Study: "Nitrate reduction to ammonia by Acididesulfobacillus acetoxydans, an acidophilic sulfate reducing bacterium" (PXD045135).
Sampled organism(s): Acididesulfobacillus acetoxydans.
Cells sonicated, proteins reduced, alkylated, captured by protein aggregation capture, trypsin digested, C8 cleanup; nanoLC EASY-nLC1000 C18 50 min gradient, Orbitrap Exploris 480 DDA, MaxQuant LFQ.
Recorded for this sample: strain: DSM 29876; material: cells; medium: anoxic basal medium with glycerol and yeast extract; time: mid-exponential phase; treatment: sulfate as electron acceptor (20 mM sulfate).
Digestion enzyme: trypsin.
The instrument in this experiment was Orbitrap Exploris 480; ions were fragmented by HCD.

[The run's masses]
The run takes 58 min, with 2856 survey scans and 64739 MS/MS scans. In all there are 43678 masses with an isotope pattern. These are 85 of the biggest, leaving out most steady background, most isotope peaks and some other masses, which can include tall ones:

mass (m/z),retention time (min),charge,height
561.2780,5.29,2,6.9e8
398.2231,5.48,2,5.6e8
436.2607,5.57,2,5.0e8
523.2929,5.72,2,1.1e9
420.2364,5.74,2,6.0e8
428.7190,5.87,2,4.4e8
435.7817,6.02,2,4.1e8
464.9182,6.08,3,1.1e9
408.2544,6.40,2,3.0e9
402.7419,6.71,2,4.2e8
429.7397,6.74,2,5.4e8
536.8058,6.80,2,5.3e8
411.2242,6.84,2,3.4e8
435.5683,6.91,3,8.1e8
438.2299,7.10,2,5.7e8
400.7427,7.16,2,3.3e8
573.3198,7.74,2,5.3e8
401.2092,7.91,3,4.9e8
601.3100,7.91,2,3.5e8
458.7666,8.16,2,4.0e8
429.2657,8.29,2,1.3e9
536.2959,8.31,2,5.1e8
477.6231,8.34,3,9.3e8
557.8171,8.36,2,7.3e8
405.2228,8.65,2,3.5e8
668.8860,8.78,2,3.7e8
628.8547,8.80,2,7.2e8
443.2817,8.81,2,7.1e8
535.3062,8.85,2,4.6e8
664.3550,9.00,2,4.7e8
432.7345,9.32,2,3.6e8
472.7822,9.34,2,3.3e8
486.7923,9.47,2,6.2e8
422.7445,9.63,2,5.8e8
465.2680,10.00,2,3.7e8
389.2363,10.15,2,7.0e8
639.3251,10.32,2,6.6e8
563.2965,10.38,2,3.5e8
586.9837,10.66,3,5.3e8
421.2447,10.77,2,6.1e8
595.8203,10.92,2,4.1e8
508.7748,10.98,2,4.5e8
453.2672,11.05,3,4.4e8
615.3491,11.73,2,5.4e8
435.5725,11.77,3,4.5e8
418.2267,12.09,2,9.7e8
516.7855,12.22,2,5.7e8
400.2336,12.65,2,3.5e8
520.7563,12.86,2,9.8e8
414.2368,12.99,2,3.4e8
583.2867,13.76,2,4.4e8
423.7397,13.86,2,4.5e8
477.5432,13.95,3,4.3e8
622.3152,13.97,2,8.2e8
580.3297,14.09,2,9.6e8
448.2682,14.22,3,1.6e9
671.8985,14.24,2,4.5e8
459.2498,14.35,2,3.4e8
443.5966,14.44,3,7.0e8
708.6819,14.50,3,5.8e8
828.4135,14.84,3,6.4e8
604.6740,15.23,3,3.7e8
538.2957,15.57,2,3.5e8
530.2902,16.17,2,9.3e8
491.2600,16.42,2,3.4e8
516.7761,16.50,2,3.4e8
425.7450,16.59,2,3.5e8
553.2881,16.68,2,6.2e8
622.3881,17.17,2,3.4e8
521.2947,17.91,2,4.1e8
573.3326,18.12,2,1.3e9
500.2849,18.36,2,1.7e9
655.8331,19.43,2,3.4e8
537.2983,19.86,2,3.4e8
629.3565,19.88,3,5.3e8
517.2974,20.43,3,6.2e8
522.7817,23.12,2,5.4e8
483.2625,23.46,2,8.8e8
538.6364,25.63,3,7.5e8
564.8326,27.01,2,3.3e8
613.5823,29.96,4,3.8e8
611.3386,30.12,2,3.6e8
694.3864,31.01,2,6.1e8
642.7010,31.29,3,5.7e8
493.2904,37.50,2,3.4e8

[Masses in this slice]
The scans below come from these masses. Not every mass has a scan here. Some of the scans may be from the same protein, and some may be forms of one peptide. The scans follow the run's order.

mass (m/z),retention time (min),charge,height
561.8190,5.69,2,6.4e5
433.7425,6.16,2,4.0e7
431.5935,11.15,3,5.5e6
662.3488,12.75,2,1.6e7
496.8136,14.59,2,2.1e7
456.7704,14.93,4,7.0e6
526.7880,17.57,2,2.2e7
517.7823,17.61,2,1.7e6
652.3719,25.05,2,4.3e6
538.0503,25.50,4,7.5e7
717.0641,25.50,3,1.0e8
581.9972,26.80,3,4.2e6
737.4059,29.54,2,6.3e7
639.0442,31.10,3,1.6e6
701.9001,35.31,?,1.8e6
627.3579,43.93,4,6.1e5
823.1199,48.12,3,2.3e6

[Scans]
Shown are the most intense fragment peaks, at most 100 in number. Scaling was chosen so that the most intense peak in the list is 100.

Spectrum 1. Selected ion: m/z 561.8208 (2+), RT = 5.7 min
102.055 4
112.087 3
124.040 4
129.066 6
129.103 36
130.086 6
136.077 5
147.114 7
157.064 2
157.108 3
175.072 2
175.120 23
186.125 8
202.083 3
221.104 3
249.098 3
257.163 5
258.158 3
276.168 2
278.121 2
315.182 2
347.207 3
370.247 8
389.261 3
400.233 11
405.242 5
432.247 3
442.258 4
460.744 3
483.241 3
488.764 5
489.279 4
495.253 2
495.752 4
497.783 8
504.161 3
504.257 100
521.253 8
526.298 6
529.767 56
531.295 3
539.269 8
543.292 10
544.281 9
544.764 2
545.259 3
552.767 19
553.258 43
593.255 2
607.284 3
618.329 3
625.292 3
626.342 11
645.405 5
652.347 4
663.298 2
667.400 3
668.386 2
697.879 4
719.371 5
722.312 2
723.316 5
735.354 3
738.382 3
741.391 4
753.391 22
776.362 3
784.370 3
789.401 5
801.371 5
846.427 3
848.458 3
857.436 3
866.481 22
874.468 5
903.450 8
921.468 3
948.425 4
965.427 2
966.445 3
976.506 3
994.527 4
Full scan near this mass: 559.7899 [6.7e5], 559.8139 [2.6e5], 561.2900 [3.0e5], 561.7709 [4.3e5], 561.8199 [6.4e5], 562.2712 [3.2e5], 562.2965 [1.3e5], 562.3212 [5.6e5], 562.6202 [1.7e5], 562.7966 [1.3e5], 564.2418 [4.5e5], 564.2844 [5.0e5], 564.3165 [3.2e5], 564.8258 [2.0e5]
Proposed sequence: AGKITYRADK (confidence 99%)
Ions assigned: {"112.087": "imm R-NH3", "129.066": "b(2)", "129.103": "y(1)-H2O", "130.086": "y(1)-NH3", "136.077": "imm Y", "147.114": "y(1)", "257.163": "b(3)", "370.247": "b(4)", "488.764": "b(9)++", "489.279": "y(4)", "497.783": "y(8)++", "526.298": "y(9)++", "652.347": "y(5)", "753.391": "y(6)", "848.458": "y(7)-H2O", "866.481": "y(7)", "976.506": "b(9)"}

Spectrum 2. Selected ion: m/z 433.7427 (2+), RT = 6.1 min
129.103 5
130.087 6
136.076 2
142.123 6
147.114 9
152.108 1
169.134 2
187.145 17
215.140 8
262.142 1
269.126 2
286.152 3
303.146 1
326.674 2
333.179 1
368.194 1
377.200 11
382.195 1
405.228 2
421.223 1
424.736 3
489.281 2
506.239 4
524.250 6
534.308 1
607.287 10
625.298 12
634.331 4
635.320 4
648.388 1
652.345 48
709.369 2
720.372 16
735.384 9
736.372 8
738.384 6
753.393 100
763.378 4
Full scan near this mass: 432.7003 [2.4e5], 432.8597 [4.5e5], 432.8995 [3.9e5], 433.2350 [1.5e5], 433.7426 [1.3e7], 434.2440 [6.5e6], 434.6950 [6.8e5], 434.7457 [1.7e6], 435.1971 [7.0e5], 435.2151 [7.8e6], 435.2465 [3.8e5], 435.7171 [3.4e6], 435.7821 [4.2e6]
Relative to scan 1, this peptide measures about 256.16 Da lighter. Recurring here: that scan's y(1), y(4), y(5) and y(6).
Proposed sequence: ITYRADK (confidence 99%)
Ions assigned: {"129.103": "y(1)-H2O", "130.087": "y(1)-NH3", "136.076": "imm Y", "147.114": "y(1)", "187.145": "a(2)", "215.140": "b(2)", "262.142": "y(2)", "326.674": "y(5)++", "333.179": "y(3)", "368.194": "y(6)-H2O++", "377.200": "y(6)++", "421.223": "int(TYR)", "424.736": "parent-H2O++", "489.281": "y(4)", "506.239": "int(YRAD)", "534.308": "b(4)", "634.331": "y(5)-H2O", "635.320": "y(5)-NH3", "652.345": "y(5)", "720.372": "b(6)", "735.384": "y(6)-H2O", "736.372": "y(6)-NH3", "753.393": "y(6)"}

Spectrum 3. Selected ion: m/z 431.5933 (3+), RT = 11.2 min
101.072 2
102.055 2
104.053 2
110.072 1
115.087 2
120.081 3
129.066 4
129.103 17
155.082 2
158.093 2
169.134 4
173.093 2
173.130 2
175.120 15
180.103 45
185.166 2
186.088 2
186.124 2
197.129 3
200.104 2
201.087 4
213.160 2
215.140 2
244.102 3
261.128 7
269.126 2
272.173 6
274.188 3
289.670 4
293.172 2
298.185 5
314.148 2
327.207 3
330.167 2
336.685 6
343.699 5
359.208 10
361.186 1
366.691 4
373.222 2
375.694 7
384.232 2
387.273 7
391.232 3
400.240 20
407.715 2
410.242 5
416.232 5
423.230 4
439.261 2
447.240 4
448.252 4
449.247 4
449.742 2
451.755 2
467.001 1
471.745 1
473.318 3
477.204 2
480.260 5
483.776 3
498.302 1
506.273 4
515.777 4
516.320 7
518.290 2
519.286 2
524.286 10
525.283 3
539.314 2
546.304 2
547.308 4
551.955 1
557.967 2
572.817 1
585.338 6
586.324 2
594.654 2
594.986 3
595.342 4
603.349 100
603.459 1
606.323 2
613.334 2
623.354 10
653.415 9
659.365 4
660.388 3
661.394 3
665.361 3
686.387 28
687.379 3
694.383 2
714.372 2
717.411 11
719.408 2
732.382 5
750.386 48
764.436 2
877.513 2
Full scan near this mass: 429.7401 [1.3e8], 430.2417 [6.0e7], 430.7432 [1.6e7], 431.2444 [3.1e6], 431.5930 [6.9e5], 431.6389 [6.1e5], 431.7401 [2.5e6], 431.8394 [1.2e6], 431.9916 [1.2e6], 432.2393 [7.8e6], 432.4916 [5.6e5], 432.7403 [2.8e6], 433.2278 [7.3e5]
Proposed sequence: SKTVLVFAKGDK (confidence 90%)
Ions assigned: {"120.081": "imm F", "129.103": "y(1)-H2O", "439.261": "y(8)++", "516.320": "b(10)++", "518.290": "y(5)", "539.314": "y(10)++", "665.361": "y(6)", "764.436": "y(7)", "877.513": "y(8)"}
Further peaks fit a co-eluting peptide: IM(ox)SELVR (2+, m/z 432.24): y(1) 175.120, b(2) 261.128, y(2) 274.188, y(3) 387.273, b(4) 477.204, y(5) 603.349, y(6) 750.386

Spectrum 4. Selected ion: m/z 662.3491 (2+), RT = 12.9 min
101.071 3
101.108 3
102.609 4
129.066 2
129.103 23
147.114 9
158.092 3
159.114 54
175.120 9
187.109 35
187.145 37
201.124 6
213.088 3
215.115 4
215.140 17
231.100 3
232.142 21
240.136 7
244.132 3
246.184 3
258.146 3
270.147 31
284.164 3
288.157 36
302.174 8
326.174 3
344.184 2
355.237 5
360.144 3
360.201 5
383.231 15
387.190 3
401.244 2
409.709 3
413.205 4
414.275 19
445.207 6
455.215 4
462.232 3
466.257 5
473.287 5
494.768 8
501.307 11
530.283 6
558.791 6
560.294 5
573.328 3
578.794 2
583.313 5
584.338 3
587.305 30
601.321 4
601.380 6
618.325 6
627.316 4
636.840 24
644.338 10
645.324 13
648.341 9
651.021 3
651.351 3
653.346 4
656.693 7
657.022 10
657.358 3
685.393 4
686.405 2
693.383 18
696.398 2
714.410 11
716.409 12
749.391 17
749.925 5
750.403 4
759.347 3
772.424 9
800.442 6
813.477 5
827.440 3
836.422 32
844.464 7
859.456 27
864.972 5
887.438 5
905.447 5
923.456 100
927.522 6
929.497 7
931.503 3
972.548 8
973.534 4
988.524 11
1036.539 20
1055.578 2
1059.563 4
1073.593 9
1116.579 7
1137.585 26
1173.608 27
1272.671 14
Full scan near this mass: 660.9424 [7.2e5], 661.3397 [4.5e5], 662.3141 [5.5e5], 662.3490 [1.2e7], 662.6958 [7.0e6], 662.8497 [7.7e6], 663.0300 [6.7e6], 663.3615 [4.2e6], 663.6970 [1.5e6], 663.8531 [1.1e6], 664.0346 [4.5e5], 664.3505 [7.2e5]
Proposed sequence: SVTLSSTM(ox)SPAVK (confidence 99%)
Ions assigned: {"101.108": "imm K", "129.103": "y(1)-H2O", "147.114": "y(1)", "159.114": "a(2)", "187.109": "b(2)", "187.145": "int(TL-CO)", "201.124": "int(VT)", "215.140": "int(TL)", "246.184": "y(2)", "270.147": "b(3)-H2O", "284.164": "int(TLS-H2O)", "288.157": "b(3)", "302.174": "int(TLS)", "383.231": "b(4)-H2O", "401.244": "b(4)", "409.709": "y(8)-H2O++", "414.275": "y(4)", "462.232": "y(9)++", "501.307": "y(5)", "560.294": "y(11)-H2O++", "648.341": "y(6)", "653.346": "parent-H2O++", "685.393": "y(7)-CH4SO", "749.391": "y(7)", "772.424": "y(8)-CH4SO", "836.422": "y(8)", "859.456": "y(9)-CH4SO", "905.447": "y(9)-H2O", "923.456": "y(9)", "972.548": "y(10)-CH4SO", "1036.539": "y(10)", "1073.593": "y(11)-CH4SO", "1137.585": "y(11)"}

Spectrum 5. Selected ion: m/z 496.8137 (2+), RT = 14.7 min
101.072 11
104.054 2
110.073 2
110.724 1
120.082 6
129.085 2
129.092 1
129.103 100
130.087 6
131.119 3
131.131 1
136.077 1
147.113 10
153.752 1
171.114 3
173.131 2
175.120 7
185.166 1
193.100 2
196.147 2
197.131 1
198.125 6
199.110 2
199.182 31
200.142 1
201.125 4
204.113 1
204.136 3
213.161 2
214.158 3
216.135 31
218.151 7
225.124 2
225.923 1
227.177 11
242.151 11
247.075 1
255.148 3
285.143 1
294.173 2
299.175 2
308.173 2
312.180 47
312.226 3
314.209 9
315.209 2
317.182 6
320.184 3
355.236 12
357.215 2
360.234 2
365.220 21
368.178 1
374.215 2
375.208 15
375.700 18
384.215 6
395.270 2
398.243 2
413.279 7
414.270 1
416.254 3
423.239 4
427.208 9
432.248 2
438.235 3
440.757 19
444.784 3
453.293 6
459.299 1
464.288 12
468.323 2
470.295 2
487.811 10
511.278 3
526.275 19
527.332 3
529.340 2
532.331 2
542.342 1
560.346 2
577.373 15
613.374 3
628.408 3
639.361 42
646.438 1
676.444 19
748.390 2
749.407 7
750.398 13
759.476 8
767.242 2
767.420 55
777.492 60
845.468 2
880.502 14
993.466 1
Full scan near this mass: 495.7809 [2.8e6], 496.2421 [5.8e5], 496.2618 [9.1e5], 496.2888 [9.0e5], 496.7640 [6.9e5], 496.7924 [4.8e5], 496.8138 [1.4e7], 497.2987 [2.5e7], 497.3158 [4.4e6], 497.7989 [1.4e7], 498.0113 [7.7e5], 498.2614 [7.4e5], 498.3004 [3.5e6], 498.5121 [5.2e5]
Relative to scan 3, this peptide measures about 300.15 Da lighter. Shifted by that mass: scan 3's y(5) to 218.151 (y(2) here), y(6) to 365.220 (y(3) here), y(7) to 464.288 (y(4) here), y(8) to 577.373 (y(5) here).
Proposed sequence: SKTVLVFAK (confidence 99%)
Ions assigned: {"120.082": "imm F", "129.103": "y(1)-H2O", "130.087": "y(1)-NH3", "147.113": "y(1)", "198.125": "b(2)-H2O", "199.110": "b(2)-NH3", "200.142": "y(2)-H2O", "201.125": "y(2)-NH3", "216.135": "b(2)", "218.151": "y(2)", "299.175": "b(3)-H2O", "314.209": "int(TVL)", "317.182": "b(3)", "365.220": "y(3)", "398.243": "b(4)-H2O", "413.279": "int(TVLV)", "416.254": "b(4)", "444.784": "y(8)-NH3++", "453.293": "y(8)++", "459.299": "int(VLVF)", "464.288": "y(4)", "487.811": "parent-H2O++", "529.340": "b(5)", "560.346": "y(5)-NH3", "577.373": "y(5)", "628.408": "b(6)", "676.444": "y(6)", "759.476": "y(7)-H2O", "777.492": "y(7)"}

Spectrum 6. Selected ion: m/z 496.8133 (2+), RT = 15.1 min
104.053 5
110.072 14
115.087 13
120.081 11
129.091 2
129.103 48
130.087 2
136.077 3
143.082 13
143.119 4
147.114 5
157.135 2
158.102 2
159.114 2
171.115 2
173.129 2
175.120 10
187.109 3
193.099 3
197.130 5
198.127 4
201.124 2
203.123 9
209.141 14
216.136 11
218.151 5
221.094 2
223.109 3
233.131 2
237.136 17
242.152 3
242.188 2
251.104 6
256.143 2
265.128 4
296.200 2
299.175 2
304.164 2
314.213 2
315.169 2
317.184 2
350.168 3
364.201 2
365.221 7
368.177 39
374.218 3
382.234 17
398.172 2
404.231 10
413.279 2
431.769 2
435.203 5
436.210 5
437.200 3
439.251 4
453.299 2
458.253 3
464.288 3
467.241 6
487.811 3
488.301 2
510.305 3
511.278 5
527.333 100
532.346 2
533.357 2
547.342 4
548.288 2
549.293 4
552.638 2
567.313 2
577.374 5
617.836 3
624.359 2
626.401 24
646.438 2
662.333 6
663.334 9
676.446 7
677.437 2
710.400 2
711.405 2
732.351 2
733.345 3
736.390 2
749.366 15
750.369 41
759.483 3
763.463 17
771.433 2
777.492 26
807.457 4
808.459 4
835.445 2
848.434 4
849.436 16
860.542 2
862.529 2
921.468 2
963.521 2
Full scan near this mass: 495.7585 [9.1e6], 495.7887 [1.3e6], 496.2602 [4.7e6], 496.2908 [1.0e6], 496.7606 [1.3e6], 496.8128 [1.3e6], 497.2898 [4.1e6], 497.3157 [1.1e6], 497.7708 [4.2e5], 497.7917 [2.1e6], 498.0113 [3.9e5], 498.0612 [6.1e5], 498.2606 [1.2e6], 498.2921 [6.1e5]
The same precursor as scan 5 and at about the same time. Recurring here: that scan's y(1), y(2), y(3), y(4), y(5), y(6), y(7) and y(8)++.
Proposed sequence: SKTVLVFAK (confidence 90%)
Ions assigned: {"120.081": "imm F", "129.103": "y(1)-H2O", "130.087": "y(1)-NH3", "147.114": "y(1)", "198.127": "b(2)-H2O", "201.124": "y(2)-NH3", "216.136": "b(2)", "218.151": "y(2)", "299.175": "b(3)-H2O", "317.184": "b(3)", "365.221": "y(3)", "453.299": "y(8)++", "464.288": "y(4)", "487.811": "parent-H2O++", "488.301": "parent-NH3++", "577.374": "y(5)", "676.446": "y(6)", "759.483": "y(7)-H2O", "777.492": "y(7)"}
Further peaks fit a co-eluting peptide: AAVSNLMER (2+, m/z 495.76): b(2) 143.082, y(1) 175.120, b(3) 242.152, y(2) 304.164, y(3) 435.203, y(4) 548.288, y(5) 662.333, y(6) 749.366, y(7) 848.434

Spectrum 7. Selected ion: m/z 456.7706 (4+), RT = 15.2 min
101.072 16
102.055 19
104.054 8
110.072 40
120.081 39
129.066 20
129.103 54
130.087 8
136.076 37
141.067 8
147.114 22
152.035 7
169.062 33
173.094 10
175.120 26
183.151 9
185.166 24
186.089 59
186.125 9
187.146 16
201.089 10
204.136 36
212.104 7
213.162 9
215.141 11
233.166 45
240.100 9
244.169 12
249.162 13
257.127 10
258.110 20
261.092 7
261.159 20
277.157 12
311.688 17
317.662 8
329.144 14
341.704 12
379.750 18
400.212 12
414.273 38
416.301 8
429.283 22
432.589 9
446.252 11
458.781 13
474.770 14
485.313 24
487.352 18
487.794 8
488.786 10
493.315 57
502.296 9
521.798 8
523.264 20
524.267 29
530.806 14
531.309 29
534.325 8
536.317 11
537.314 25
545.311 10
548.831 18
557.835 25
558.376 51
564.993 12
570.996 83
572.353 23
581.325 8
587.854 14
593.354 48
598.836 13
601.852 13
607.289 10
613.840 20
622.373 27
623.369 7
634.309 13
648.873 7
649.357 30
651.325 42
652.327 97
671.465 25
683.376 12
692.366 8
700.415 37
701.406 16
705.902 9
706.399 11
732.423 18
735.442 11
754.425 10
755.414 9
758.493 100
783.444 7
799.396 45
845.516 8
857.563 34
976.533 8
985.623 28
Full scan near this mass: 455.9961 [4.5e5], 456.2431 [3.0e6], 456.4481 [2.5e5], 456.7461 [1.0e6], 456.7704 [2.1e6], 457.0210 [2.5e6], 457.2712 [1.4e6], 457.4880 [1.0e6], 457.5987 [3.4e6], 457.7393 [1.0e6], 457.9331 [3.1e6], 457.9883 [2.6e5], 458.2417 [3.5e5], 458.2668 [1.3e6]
Proposed sequence: ITYRADKAGIIHAPIGK (confidence 99%)
Ions assigned: {"110.072": "imm H", "129.103": "y(1)-H2O", "130.087": "y(1)-NH3", "136.076": "imm Y", "147.114": "y(1)", "186.125": "y(2)-H2O", "187.146": "a(2)", "204.136": "y(2)", "215.141": "b(2)", "311.688": "y(6)++", "414.273": "y(4)", "485.313": "y(5)", "537.314": "y(15)+++", "545.311": "b(10)++", "570.996": "y(16)+++", "601.852": "b(11)++", "622.373": "y(6)", "705.902": "b(13)++", "706.399": "b(13)++ M+1", "754.425": "b(14)++", "976.533": "b(9)"}
Further peaks fit a co-eluting peptide: GQAEGAVSIAAIKR (3+, m/z 457.60): y(1) 175.120, b(2) 186.089, b(3) 257.127, y(3) 416.301, y(5) 558.376, y(6) 671.465, y(7) 758.493, y(8) 857.563, y(10) 985.623

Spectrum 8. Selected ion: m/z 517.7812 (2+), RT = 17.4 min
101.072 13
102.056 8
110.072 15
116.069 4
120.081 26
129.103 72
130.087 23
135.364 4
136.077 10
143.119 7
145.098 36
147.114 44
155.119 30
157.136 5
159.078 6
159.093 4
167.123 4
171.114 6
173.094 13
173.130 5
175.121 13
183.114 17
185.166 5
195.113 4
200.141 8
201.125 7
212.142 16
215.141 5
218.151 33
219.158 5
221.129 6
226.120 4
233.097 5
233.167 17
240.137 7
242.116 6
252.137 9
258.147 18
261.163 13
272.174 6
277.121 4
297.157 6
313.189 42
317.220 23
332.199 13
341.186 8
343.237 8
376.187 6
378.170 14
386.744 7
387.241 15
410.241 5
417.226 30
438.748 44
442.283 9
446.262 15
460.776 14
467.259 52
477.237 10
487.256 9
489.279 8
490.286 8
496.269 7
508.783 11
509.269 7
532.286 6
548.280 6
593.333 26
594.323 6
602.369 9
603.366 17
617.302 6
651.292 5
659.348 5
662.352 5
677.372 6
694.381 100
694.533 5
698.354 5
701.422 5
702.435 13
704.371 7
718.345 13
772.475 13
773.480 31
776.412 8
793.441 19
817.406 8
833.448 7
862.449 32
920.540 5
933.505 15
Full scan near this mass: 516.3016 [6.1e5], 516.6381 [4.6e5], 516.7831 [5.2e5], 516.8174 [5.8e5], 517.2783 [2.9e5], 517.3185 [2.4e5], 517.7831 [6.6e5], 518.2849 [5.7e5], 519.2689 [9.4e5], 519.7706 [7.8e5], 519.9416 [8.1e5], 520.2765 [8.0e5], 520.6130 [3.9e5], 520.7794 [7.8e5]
Proposed sequence: TGT(-h2o)VTFEVAK (confidence 85%); alternatively something else (confidence 15%)
Ions assigned: {"102.056": "imm E", "120.081": "imm F", "129.103": "y(1)-H2O", "130.087": "y(1)-NH3", "147.114": "y(1)", "159.078": "b(2)", "200.141": "y(2)-H2O", "201.125": "y(2)-NH3", "218.151": "y(2)", "240.137": "int(GT(-h2o)V)", "242.116": "b(3)", "313.189": "a(4)", "317.220": "y(3)", "341.186": "b(4)", "376.187": "int(FEV)", "378.170": "int(TFE)", "438.748": "y(8)++", "446.262": "y(4)", "467.259": "y(9)++", "477.237": "int(VTFE)", "508.783": "parent-H2O++", "509.269": "parent-NH3++", "593.333": "y(5)", "694.381": "y(6)", "718.345": "b(7)", "793.441": "y(7)", "817.406": "b(8)", "933.505": "y(9)"}

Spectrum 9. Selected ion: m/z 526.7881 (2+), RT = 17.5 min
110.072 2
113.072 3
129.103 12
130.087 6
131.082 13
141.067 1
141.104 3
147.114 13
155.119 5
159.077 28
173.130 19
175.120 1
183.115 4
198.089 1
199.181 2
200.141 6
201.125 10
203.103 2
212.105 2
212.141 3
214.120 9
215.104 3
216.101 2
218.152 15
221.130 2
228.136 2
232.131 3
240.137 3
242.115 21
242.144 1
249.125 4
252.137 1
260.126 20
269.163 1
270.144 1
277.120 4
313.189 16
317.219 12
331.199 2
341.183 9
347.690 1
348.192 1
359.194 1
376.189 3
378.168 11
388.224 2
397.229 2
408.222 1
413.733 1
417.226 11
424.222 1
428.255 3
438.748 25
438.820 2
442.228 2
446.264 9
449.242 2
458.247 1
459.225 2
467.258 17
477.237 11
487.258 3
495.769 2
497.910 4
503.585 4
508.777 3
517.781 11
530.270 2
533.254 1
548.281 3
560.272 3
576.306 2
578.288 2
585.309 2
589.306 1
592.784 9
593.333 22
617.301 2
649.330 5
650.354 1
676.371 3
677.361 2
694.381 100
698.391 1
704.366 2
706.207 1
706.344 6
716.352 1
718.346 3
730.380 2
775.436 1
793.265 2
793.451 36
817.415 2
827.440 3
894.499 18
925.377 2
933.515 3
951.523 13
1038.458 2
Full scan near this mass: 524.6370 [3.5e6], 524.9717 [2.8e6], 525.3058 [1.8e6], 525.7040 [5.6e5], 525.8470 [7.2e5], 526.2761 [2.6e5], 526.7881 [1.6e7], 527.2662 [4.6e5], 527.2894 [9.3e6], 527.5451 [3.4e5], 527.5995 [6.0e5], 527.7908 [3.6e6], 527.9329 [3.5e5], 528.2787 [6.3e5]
Compared with scan 8, the neutral mass is about 18.01 Da heavier. The peaks in common include that scan's b(2), y(1), y(2), y(3), y(4), y(5), y(6) and y(7). Shifted by that mass: scan 8's b(3) to 260.126, b(4) to 359.194, y(9) to 951.523.
Proposed sequence: TGTVTFEVAK (confidence 99%)
Ions assigned: {"129.103": "y(1)-H2O", "130.087": "y(1)-NH3", "131.082": "a(2)", "141.067": "b(2)-H2O", "147.114": "y(1)", "159.077": "b(2)", "200.141": "y(2)-H2O", "201.125": "y(2)-NH3", "218.152": "y(2)", "221.130": "int(TF-CO)", "232.131": "a(3)", "242.115": "b(3)-H2O", "249.125": "int(TF)", "260.126": "b(3)", "277.120": "int(FE)", "317.219": "y(3)", "331.199": "a(4)", "341.183": "b(4)-H2O", "347.690": "y(6)++", "348.192": "int(VTF)", "359.194": "b(4)", "376.189": "int(FEV)", "378.168": "int(TFE)", "388.224": "y(7)-H2O++", "397.229": "y(7)++", "428.255": "y(4)-H2O", "438.748": "y(8)-H2O++", "442.228": "b(5)-H2O", "446.264": "y(4)", "449.242": "int(TVTF)", "467.258": "y(9)-H2O++", "477.237": "int(VTFE)", "517.781": "parent-H2O++", "576.306": "y(5)-NH3", "589.306": "b(6)-H2O", "593.333": "y(5)", "676.371": "y(6)-H2O", "677.361": "y(6)-NH3", "694.381": "y(6)", "718.346": "b(7)-H2O", "775.436": "y(7)-H2O", "793.451": "y(7)", "817.415": "b(8)-H2O", "894.499": "y(8)", "933.515": "y(9)-H2O", "951.523": "y(9)"}

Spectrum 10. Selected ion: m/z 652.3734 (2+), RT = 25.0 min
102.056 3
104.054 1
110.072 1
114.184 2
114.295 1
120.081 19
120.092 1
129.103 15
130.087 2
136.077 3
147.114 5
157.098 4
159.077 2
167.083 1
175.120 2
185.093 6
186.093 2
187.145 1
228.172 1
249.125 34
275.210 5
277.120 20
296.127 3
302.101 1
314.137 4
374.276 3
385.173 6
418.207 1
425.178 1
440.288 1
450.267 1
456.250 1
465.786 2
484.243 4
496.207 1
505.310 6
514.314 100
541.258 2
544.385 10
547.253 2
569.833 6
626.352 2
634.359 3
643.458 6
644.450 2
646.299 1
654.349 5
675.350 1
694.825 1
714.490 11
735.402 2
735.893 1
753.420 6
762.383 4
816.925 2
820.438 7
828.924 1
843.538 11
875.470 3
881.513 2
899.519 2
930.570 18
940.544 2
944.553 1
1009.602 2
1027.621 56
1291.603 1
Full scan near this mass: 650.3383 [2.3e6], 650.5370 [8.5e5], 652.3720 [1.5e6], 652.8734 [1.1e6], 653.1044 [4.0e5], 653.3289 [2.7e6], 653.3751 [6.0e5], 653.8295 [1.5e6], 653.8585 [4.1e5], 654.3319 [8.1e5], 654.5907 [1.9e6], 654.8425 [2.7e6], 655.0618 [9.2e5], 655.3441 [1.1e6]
Proposed sequence: FEPSEAVGIVKK (confidence 99%)
Ions assigned: {"102.056": "imm E", "120.081": "imm F", "129.103": "y(1)-H2O", "130.087": "y(1)-NH3", "147.114": "y(1)", "157.098": "int(VG)", "167.083": "int(PS-H2O)", "185.093": "int(PS)", "228.172": "int(VK)", "249.125": "a(2)", "275.210": "y(2)", "277.120": "b(2)", "296.127": "int(EPS-H2O)", "314.137": "int(EPS)", "374.276": "y(3)", "385.173": "int(PSEA)", "465.786": "y(9)++", "484.243": "int(PSEAV)", "505.310": "y(10)-H2O++", "514.314": "y(10)++", "544.385": "y(5)", "569.833": "y(11)-H2O++", "643.458": "y(6)", "714.490": "y(7)", "843.538": "y(8)", "930.570": "y(9)", "1009.602": "y(10)-H2O", "1027.621": "y(10)"}

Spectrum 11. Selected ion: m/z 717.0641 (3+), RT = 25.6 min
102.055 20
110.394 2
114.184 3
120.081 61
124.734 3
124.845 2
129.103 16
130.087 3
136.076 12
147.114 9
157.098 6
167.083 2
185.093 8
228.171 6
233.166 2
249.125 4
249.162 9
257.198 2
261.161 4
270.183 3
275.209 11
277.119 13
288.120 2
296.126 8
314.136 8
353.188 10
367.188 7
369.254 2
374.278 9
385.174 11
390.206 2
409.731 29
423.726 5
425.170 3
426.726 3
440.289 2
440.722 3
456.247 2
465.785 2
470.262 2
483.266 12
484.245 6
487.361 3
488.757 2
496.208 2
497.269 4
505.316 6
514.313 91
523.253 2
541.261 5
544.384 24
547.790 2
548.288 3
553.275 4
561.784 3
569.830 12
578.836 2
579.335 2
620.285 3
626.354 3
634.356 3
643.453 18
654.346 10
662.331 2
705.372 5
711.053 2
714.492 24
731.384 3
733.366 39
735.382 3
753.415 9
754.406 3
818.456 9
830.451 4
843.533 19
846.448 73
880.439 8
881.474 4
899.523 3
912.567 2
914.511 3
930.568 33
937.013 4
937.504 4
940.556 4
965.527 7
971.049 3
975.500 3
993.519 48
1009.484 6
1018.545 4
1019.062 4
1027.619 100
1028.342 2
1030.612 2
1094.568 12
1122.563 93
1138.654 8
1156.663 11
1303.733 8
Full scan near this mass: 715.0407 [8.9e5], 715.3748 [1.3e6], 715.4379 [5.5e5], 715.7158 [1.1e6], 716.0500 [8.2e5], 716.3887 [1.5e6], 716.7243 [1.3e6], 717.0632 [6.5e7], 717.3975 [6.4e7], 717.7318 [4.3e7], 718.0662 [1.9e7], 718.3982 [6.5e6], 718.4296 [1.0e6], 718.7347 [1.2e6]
Relative to scan 10, the neutral mass is about 845.44 Da heavier. Recurring here: scan 10's y(5), y(6), y(7), y(8), y(9), y(9)++, y(10) and y(10)++. Moved by the same mass: that scan's b(2) to 1122.563 (b(9) here).
Proposed sequence: LYDRNALFEPSEAVGIVKK (confidence 99%)
Ions assigned: {"102.055": "imm E", "120.081": "imm F", "129.103": "y(1)-H2O", "130.087": "y(1)-NH3", "136.076": "imm Y", "147.114": "y(1)", "157.098": "int(VG)", "167.083": "int(PS-H2O)", "185.093": "int(PS)", "228.171": "int(VK)", "233.166": "int(LF-CO)", "249.125": "int(FE-CO)", "249.162": "a(2)", "257.198": "y(2)-H2O", "261.161": "int(LF)", "270.183": "int(VGI)", "275.209": "y(2)", "277.119": "int(FE)", "288.120": "int(SEA)", "296.126": "int(EPS-H2O)", "314.136": "int(EPS)", "367.188": "b(6)++", "369.254": "int(VGIV)", "374.278": "y(3)", "385.174": "int(PSEA)", "390.206": "int(LFE)", "423.726": "b(7)++", "465.785": "y(9)++", "484.245": "int(PSEAV)", "487.361": "y(4)", "497.269": "b(8)++", "514.313": "y(10)++", "541.261": "int(PSEAVG)", "544.384": "y(5)", "548.288": "b(4)", "553.275": "b(9)-NH3++", "561.784": "b(9)++", "569.830": "y(11)-H2O++", "578.836": "y(11)++", "579.335": "y(11)++ M+1", "643.453": "y(6)", "662.331": "b(5)", "705.372": "a(6)", "711.053": "parent-H2O+++", "714.492": "y(7)", "733.366": "b(6)", "818.456": "a(7)", "843.533": "y(8)", "846.448": "b(7)", "930.568": "y(9)", "937.013": "y(17)++", "965.527": "a(8)", "975.500": "b(8)-H2O", "993.519": "b(8)", "1018.545": "y(18)++", "1027.619": "y(10)", "1094.568": "a(9)", "1122.563": "b(9)", "1138.654": "y(11)-H2O", "1156.663": "y(11)", "1303.733": "y(12)"}

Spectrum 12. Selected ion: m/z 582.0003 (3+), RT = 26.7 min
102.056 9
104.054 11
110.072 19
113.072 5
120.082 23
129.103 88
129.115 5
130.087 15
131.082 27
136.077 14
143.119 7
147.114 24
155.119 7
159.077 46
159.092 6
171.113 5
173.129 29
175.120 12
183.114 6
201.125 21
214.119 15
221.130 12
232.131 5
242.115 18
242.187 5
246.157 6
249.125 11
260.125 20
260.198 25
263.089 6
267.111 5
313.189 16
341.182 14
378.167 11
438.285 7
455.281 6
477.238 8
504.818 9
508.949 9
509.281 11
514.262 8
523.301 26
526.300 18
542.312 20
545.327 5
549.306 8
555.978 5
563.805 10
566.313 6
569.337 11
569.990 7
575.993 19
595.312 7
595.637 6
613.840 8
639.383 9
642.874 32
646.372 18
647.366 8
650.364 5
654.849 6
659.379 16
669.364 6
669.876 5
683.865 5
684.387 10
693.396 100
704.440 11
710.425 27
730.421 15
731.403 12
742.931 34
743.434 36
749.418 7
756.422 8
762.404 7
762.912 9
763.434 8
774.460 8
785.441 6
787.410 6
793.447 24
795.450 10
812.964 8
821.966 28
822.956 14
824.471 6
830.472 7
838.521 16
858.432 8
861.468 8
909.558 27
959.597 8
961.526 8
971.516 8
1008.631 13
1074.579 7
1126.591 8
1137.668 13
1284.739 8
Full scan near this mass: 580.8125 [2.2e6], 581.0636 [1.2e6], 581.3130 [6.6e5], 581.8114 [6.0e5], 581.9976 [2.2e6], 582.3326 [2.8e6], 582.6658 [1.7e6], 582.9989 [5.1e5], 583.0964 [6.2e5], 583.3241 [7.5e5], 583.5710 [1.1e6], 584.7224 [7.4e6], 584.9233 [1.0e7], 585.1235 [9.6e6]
Relative to scan 9, the neutral mass is about 691.42 Da heavier. Recurring here: scan 9's b(2), b(3) and y(1). Moved by the same mass, divided by the ion's charge: that scan's y(2) to 909.558 (y(8) here), y(3) to 1008.631 (y(9) here), y(4) to 1137.668 (y(10) here), y(5) to 1284.739 (y(11) here), y(6)++ to 693.396 (y(12)++ here).
Proposed sequence: TGTVTFEVAKAIHEIK (confidence 99%)
Ions assigned: {"102.056": "imm E", "110.072": "imm H", "120.082": "imm F", "129.103": "y(1)-H2O", "130.087": "y(1)-NH3", "131.082": "a(2)", "143.119": "int(VA-CO)", "147.114": "y(1)", "159.077": "b(2)", "171.113": "int(VA)", "173.129": "int(TV-CO)", "183.114": "int(TV-H2O)", "201.125": "int(TV)", "221.130": "int(TF-CO)", "232.131": "a(3)", "242.115": "b(3)-H2O", "242.187": "y(2)-H2O", "249.125": "int(TF)", "260.125": "b(3)", "260.198": "y(2)", "267.111": "int(HE)", "341.182": "b(4)-H2O", "378.167": "int(TFE)", "455.281": "y(8)++", "477.238": "int(VTFE)", "504.818": "y(9)++", "526.300": "y(4)", "569.337": "y(10)++", "575.993": "parent-H2O+++", "639.383": "y(5)", "642.874": "y(11)++", "669.364": "b(13)-H2O++", "684.387": "y(12)-H2O++", "693.396": "y(12)++", "710.425": "y(6)", "742.931": "y(13)++", "743.434": "y(13)++ M+1", "812.964": "y(15)-H2O++", "821.966": "y(15)++", "838.521": "y(7)", "909.558": "y(8)", "1008.631": "y(9)", "1137.668": "y(10)", "1284.739": "y(11)"}

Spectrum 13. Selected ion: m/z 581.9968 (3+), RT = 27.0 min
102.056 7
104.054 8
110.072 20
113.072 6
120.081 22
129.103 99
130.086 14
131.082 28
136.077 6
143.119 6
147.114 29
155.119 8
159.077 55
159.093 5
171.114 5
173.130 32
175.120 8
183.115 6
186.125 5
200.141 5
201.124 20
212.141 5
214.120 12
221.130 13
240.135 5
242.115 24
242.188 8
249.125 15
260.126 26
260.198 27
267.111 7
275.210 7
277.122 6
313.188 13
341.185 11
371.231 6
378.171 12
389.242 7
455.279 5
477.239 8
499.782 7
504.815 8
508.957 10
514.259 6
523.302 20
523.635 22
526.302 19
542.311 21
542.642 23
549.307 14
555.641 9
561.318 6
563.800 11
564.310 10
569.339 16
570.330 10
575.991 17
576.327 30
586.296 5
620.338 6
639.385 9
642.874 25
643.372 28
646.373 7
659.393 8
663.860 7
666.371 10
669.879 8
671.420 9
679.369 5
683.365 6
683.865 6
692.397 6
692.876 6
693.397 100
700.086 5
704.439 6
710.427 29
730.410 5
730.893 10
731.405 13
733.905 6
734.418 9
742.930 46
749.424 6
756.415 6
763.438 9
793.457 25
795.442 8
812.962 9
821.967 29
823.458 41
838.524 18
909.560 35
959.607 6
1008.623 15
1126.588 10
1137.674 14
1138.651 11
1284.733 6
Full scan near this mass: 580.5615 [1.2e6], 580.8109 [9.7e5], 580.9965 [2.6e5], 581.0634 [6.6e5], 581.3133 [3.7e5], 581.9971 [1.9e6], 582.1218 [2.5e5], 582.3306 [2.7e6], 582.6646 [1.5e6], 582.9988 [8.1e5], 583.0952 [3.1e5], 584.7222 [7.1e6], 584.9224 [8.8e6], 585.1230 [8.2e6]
The same precursor as scan 12 and at about the same time. Shared peaks include that scan's y(9)++, y(10), y(10)++, y(11), y(11)++, y(12)++, y(13)++ and y(15)++.
Proposed sequence: TGTVTFEVAKAIHEIK (confidence 99%)
Ions assigned: {"102.056": "imm E", "110.072": "imm H", "120.081": "imm F", "129.103": "y(1)-H2O", "130.086": "y(1)-NH3", "131.082": "a(2)", "143.119": "int(VA-CO)", "147.114": "y(1)", "159.077": "b(2)", "171.114": "int(VA)", "173.130": "int(TV-CO)", "183.115": "int(TV-H2O)", "200.141": "int(AK)", "201.124": "int(TV)", "221.130": "int(TF-CO)", "242.115": "b(3)-H2O", "242.188": "y(2)-H2O", "249.125": "int(TF)", "260.126": "b(3)", "260.198": "y(2)", "267.111": "int(HE)", "277.122": "int(FE)", "341.185": "b(4)-H2O", "371.231": "y(3)-H2O", "378.171": "int(TFE)", "389.242": "y(3)", "455.279": "y(8)++", "477.239": "int(VTFE)", "504.815": "y(9)++", "526.302": "y(4)", "569.339": "y(10)++", "575.991": "parent-H2O+++", "576.327": "parent-NH3+++", "639.385": "y(5)", "642.874": "y(11)++", "643.372": "y(11)++ M+1", "693.397": "y(12)++", "710.427": "y(6)", "734.418": "y(13)-NH3++", "742.930": "y(13)++", "793.457": "y(14)++", "812.962": "y(15)-H2O++", "821.967": "y(15)++", "838.524": "y(7)", "909.560": "y(8)", "1008.623": "y(9)", "1137.674": "y(10)", "1284.733": "y(11)"}

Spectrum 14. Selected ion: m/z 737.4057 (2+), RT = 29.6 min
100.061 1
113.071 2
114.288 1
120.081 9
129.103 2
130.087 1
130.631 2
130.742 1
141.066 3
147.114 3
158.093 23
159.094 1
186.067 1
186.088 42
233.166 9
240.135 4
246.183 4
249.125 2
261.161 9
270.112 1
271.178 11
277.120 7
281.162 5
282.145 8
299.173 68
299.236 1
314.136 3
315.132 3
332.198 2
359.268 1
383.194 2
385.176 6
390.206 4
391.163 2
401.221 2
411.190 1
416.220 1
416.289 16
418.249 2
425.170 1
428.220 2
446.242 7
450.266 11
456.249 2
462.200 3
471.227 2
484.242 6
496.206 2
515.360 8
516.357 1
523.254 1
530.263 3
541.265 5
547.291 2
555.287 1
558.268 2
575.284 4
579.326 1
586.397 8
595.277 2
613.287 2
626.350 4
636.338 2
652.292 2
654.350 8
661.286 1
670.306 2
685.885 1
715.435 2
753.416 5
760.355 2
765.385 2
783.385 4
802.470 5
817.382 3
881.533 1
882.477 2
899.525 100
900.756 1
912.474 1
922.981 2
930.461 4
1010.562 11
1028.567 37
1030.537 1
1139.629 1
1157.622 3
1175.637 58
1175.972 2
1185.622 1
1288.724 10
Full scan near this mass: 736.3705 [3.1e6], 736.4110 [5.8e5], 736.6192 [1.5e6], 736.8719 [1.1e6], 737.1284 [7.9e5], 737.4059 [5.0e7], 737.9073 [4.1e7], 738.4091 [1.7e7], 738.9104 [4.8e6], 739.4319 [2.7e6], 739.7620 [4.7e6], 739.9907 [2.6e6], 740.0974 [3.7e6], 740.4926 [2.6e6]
Proposed sequence: NALFEPSEAVGIVK (confidence 99%)
Ions assigned: {"120.081": "imm F", "129.103": "y(1)-H2O", "130.087": "y(1)-NH3", "147.114": "y(1)", "158.093": "a(2)", "186.088": "b(2)", "233.166": "int(LF-CO)", "246.183": "y(2)", "249.125": "int(FE-CO)", "261.161": "int(LF)", "271.178": "a(3)", "277.120": "int(FE)", "281.162": "b(3)-H2O", "282.145": "b(3)-NH3", "299.173": "b(3)", "314.136": "int(EPS)", "332.198": "int(ALF)", "359.268": "y(3)", "385.176": "int(PSEA)", "390.206": "int(LFE)", "416.289": "y(4)", "418.249": "a(4)", "446.242": "b(4)", "450.266": "y(9)++", "484.242": "int(PSEAV)", "515.360": "y(5)", "541.265": "int(PSEAVG)", "547.291": "a(5)", "575.284": "b(5)", "586.397": "y(6)", "715.435": "y(7)", "802.470": "y(8)", "899.525": "y(9)", "1010.562": "y(10)-H2O", "1028.567": "y(10)", "1157.622": "y(11)-H2O", "1175.637": "y(11)", "1288.724": "y(12)"}

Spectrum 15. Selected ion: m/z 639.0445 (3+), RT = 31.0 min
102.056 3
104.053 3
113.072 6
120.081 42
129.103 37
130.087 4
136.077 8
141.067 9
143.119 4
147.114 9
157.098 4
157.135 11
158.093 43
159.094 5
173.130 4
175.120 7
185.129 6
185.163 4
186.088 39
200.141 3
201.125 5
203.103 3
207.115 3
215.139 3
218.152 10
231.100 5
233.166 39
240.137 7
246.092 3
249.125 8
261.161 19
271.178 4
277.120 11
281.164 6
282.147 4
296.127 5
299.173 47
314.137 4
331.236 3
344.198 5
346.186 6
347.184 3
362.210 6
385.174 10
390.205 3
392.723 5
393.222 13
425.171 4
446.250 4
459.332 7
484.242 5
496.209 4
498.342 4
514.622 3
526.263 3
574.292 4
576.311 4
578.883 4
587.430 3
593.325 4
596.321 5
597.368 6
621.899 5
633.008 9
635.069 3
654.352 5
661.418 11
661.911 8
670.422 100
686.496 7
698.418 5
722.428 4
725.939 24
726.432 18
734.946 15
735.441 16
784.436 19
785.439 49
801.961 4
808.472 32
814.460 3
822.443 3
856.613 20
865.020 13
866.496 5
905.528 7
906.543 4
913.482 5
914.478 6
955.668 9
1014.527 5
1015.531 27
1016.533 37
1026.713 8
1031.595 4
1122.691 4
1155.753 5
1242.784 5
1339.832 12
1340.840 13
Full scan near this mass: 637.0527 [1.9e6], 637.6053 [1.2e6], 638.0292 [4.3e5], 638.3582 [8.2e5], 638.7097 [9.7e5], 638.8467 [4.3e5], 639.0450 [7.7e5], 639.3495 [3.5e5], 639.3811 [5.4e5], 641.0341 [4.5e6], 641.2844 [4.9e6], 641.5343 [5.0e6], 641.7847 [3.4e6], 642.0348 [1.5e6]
Proposed sequence: NALFEPSEAVGIVKKIAK picked at isotope +1 (confidence 99%)
Ions assigned: {"102.056": "imm E", "120.081": "imm F", "129.103": "y(1)-H2O", "130.087": "y(1)-NH3", "147.114": "y(1)", "157.098": "int(VG)", "157.135": "int(AL-CO)", "158.093": "a(2)", "159.094": "a(2) M+1", "185.129": "int(AL)", "186.088": "b(2)", "200.141": "y(2)-H2O", "201.125": "y(2)-NH3", "218.152": "y(2)", "233.166": "int(LF-CO)", "249.125": "int(FE-CO)", "261.161": "int(LF)", "271.178": "a(3)", "277.120": "int(FE)", "281.164": "b(3)-H2O", "282.147": "b(3)-NH3", "296.127": "int(EPS-H2O)", "299.173": "b(3)", "314.137": "int(EPS)", "331.236": "y(3)", "385.174": "int(PSEA)", "390.205": "int(LFE)", "446.250": "b(4)", "459.332": "y(4)", "484.242": "int(PSEAV)", "587.430": "y(5)", "621.899": "y(12)++", "661.418": "y(13)-H2O++", "661.911": "y(13)-NH3++", "670.422": "y(13)++", "686.496": "y(6)", "725.939": "y(14)-H2O++", "726.432": "y(14)-NH3++", "734.946": "y(14)++", "735.441": "y(14)++ M+1", "808.472": "y(15)++", "856.613": "y(8)", "865.020": "y(16)++", "955.668": "y(9)", "1026.713": "y(10)", "1155.753": "y(11)", "1242.784": "y(12)", "1339.832": "y(13)", "1340.840": "y(13) M+1"}

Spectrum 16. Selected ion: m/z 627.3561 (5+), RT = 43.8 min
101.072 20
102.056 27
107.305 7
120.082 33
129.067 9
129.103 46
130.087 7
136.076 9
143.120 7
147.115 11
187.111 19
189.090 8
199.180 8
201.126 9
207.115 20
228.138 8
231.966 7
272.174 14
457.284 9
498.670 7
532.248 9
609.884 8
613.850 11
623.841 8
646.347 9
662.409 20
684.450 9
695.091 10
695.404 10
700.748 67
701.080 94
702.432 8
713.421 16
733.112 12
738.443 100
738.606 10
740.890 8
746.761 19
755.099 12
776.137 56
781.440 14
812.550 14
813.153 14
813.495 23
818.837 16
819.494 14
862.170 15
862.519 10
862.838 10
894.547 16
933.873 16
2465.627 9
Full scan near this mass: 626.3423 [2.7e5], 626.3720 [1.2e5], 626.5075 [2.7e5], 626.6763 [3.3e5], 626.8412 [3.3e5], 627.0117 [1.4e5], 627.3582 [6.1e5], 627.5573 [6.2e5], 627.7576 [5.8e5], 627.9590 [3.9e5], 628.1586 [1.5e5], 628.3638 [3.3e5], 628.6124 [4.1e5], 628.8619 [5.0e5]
Proposed sequence: VSFSEEQLLDNYRVLAETLIKVKPAAAK (confidence 90%)
Ions assigned: {"101.072": "imm Q", "102.056": "imm E", "120.082": "imm F", "129.103": "y(1)-H2O", "130.087": "y(1)-NH3", "136.076": "imm Y", "147.115": "y(1)", "187.111": "b(2)", "201.126": "y(2)-NH3", "457.284": "y(5)", "532.248": "b(5)-H2O", "662.409": "y(18)+++", "684.450": "y(7)", "700.748": "y(19)+++", "701.080": "y(19)+++ M+1", "738.443": "y(20)+++", "776.137": "y(21)+++", "812.550": "y(8)", "818.837": "y(22)+++", "933.873": "y(25)+++"}

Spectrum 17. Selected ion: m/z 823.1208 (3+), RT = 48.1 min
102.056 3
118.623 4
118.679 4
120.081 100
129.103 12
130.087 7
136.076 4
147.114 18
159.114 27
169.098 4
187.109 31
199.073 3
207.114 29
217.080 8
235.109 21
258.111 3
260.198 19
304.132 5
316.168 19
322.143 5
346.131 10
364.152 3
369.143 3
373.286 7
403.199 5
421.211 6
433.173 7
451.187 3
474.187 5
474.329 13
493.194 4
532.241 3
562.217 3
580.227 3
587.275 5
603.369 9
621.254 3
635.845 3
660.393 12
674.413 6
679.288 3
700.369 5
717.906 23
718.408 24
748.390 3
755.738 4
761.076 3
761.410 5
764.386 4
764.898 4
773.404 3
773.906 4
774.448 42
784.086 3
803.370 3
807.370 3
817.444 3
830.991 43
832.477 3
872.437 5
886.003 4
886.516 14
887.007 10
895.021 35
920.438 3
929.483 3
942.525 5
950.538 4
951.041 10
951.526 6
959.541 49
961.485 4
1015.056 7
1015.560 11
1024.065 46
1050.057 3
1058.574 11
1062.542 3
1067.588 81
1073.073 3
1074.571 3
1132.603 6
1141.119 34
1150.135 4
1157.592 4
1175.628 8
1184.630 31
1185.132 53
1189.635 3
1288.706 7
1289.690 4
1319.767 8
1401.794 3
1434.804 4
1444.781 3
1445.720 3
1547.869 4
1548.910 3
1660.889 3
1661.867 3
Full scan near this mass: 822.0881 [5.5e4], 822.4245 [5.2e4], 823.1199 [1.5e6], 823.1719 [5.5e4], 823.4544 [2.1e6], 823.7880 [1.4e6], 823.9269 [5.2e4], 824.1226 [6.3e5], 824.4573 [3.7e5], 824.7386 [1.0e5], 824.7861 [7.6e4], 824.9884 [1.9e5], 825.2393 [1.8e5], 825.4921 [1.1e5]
Proposed sequence: VSFSEEQLLDNYRVLAETLIK (confidence 90%)
Ions assigned: {"102.056": "imm E", "120.081": "imm F", "129.103": "y(1)-H2O", "130.087": "y(1)-NH3", "136.076": "imm Y", "147.114": "y(1)", "159.114": "a(2)", "169.098": "b(2)-H2O", "187.109": "b(2)", "207.114": "int(SF-CO)", "235.109": "int(SF)", "258.111": "int(EQ)", "260.198": "y(2)", "304.132": "int(SFS-H2O)", "316.168": "b(3)-H2O", "322.143": "int(SFS)", "364.152": "int(FSE)", "373.286": "y(3)", "403.199": "b(4)-H2O", "421.211": "b(4)", "451.187": "int(SFSE)", "474.187": "int(SEEQ)", "474.329": "y(4)", "493.194": "int(FSEE)", "532.241": "b(5)-H2O", "603.369": "y(5)", "660.393": "y(11)++", "674.413": "y(6)", "717.906": "y(12)++", "718.408": "y(12)++ M+1", "761.076": "y(19)+++", "761.410": "y(19)+++ M+1", "774.448": "y(13)++", "817.444": "parent-NH3+++", "830.991": "y(14)++", "886.516": "y(15)-NH3++", "895.021": "y(15)++", "920.438": "b(8)", "950.538": "y(16)-H2O++", "959.541": "y(16)++", "1015.056": "y(17)-H2O++", "1015.560": "y(17)-NH3++", "1024.065": "y(17)++", "1058.574": "y(18)-H2O++", "1067.588": "y(18)++", "1132.603": "y(19)-NH3++", "1141.119": "y(19)++", "1175.628": "y(20)-H2O++", "1184.630": "y(20)++", "1185.132": "y(20)++ M+1", "1319.767": "y(11)", "1434.804": "y(12)"}

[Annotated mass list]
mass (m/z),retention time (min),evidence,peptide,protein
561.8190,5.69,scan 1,AGKITYRADK,rplA
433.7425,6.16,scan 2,ITYRADK,rplA
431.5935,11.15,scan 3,SKTVLVFAKGDK,rplA
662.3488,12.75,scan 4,SVTLSSTM(ox)SPAVK,rplA
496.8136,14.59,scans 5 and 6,SKTVLVFAK,rplA
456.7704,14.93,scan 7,ITYRADKAGIIHAPIGK,rplA
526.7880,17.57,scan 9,TGTVTFEVAK,rplA
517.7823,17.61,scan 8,TGT(-h2o)VTFEVAK,rplA
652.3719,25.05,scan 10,FEPSEAVGIVKK,rplA
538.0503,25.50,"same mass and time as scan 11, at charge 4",LYDRNALFEPSEAVGIVKK,rplA
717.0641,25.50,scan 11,LYDRNALFEPSEAVGIVKK,rplA
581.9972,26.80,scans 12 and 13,TGTVTFEVAKAIHEIK,rplA
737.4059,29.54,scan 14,NALFEPSEAVGIVK,rplA
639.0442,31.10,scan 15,NALFEPSEAVGIVKKIAK picked at isotope +1,rplA
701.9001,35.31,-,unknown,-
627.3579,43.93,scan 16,VSFSEEQLLDNYRVLAETLIKVKPAAAK,rplA
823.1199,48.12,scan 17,VSFSEEQLLDNYRVLAETLIK,rplA

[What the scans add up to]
- Scans 1, 2, 3, 4, 5, 6, 7, 8, 9, 10, 11, 12, 13, 14, 15, 16 and 17: 14 peptides of Large ribosomal subunit protein uL1 (rplA, A0A8S0X3I8). These scans cover residues 14-35, 72-83, 142-205 and 211-223 of its 230 residues.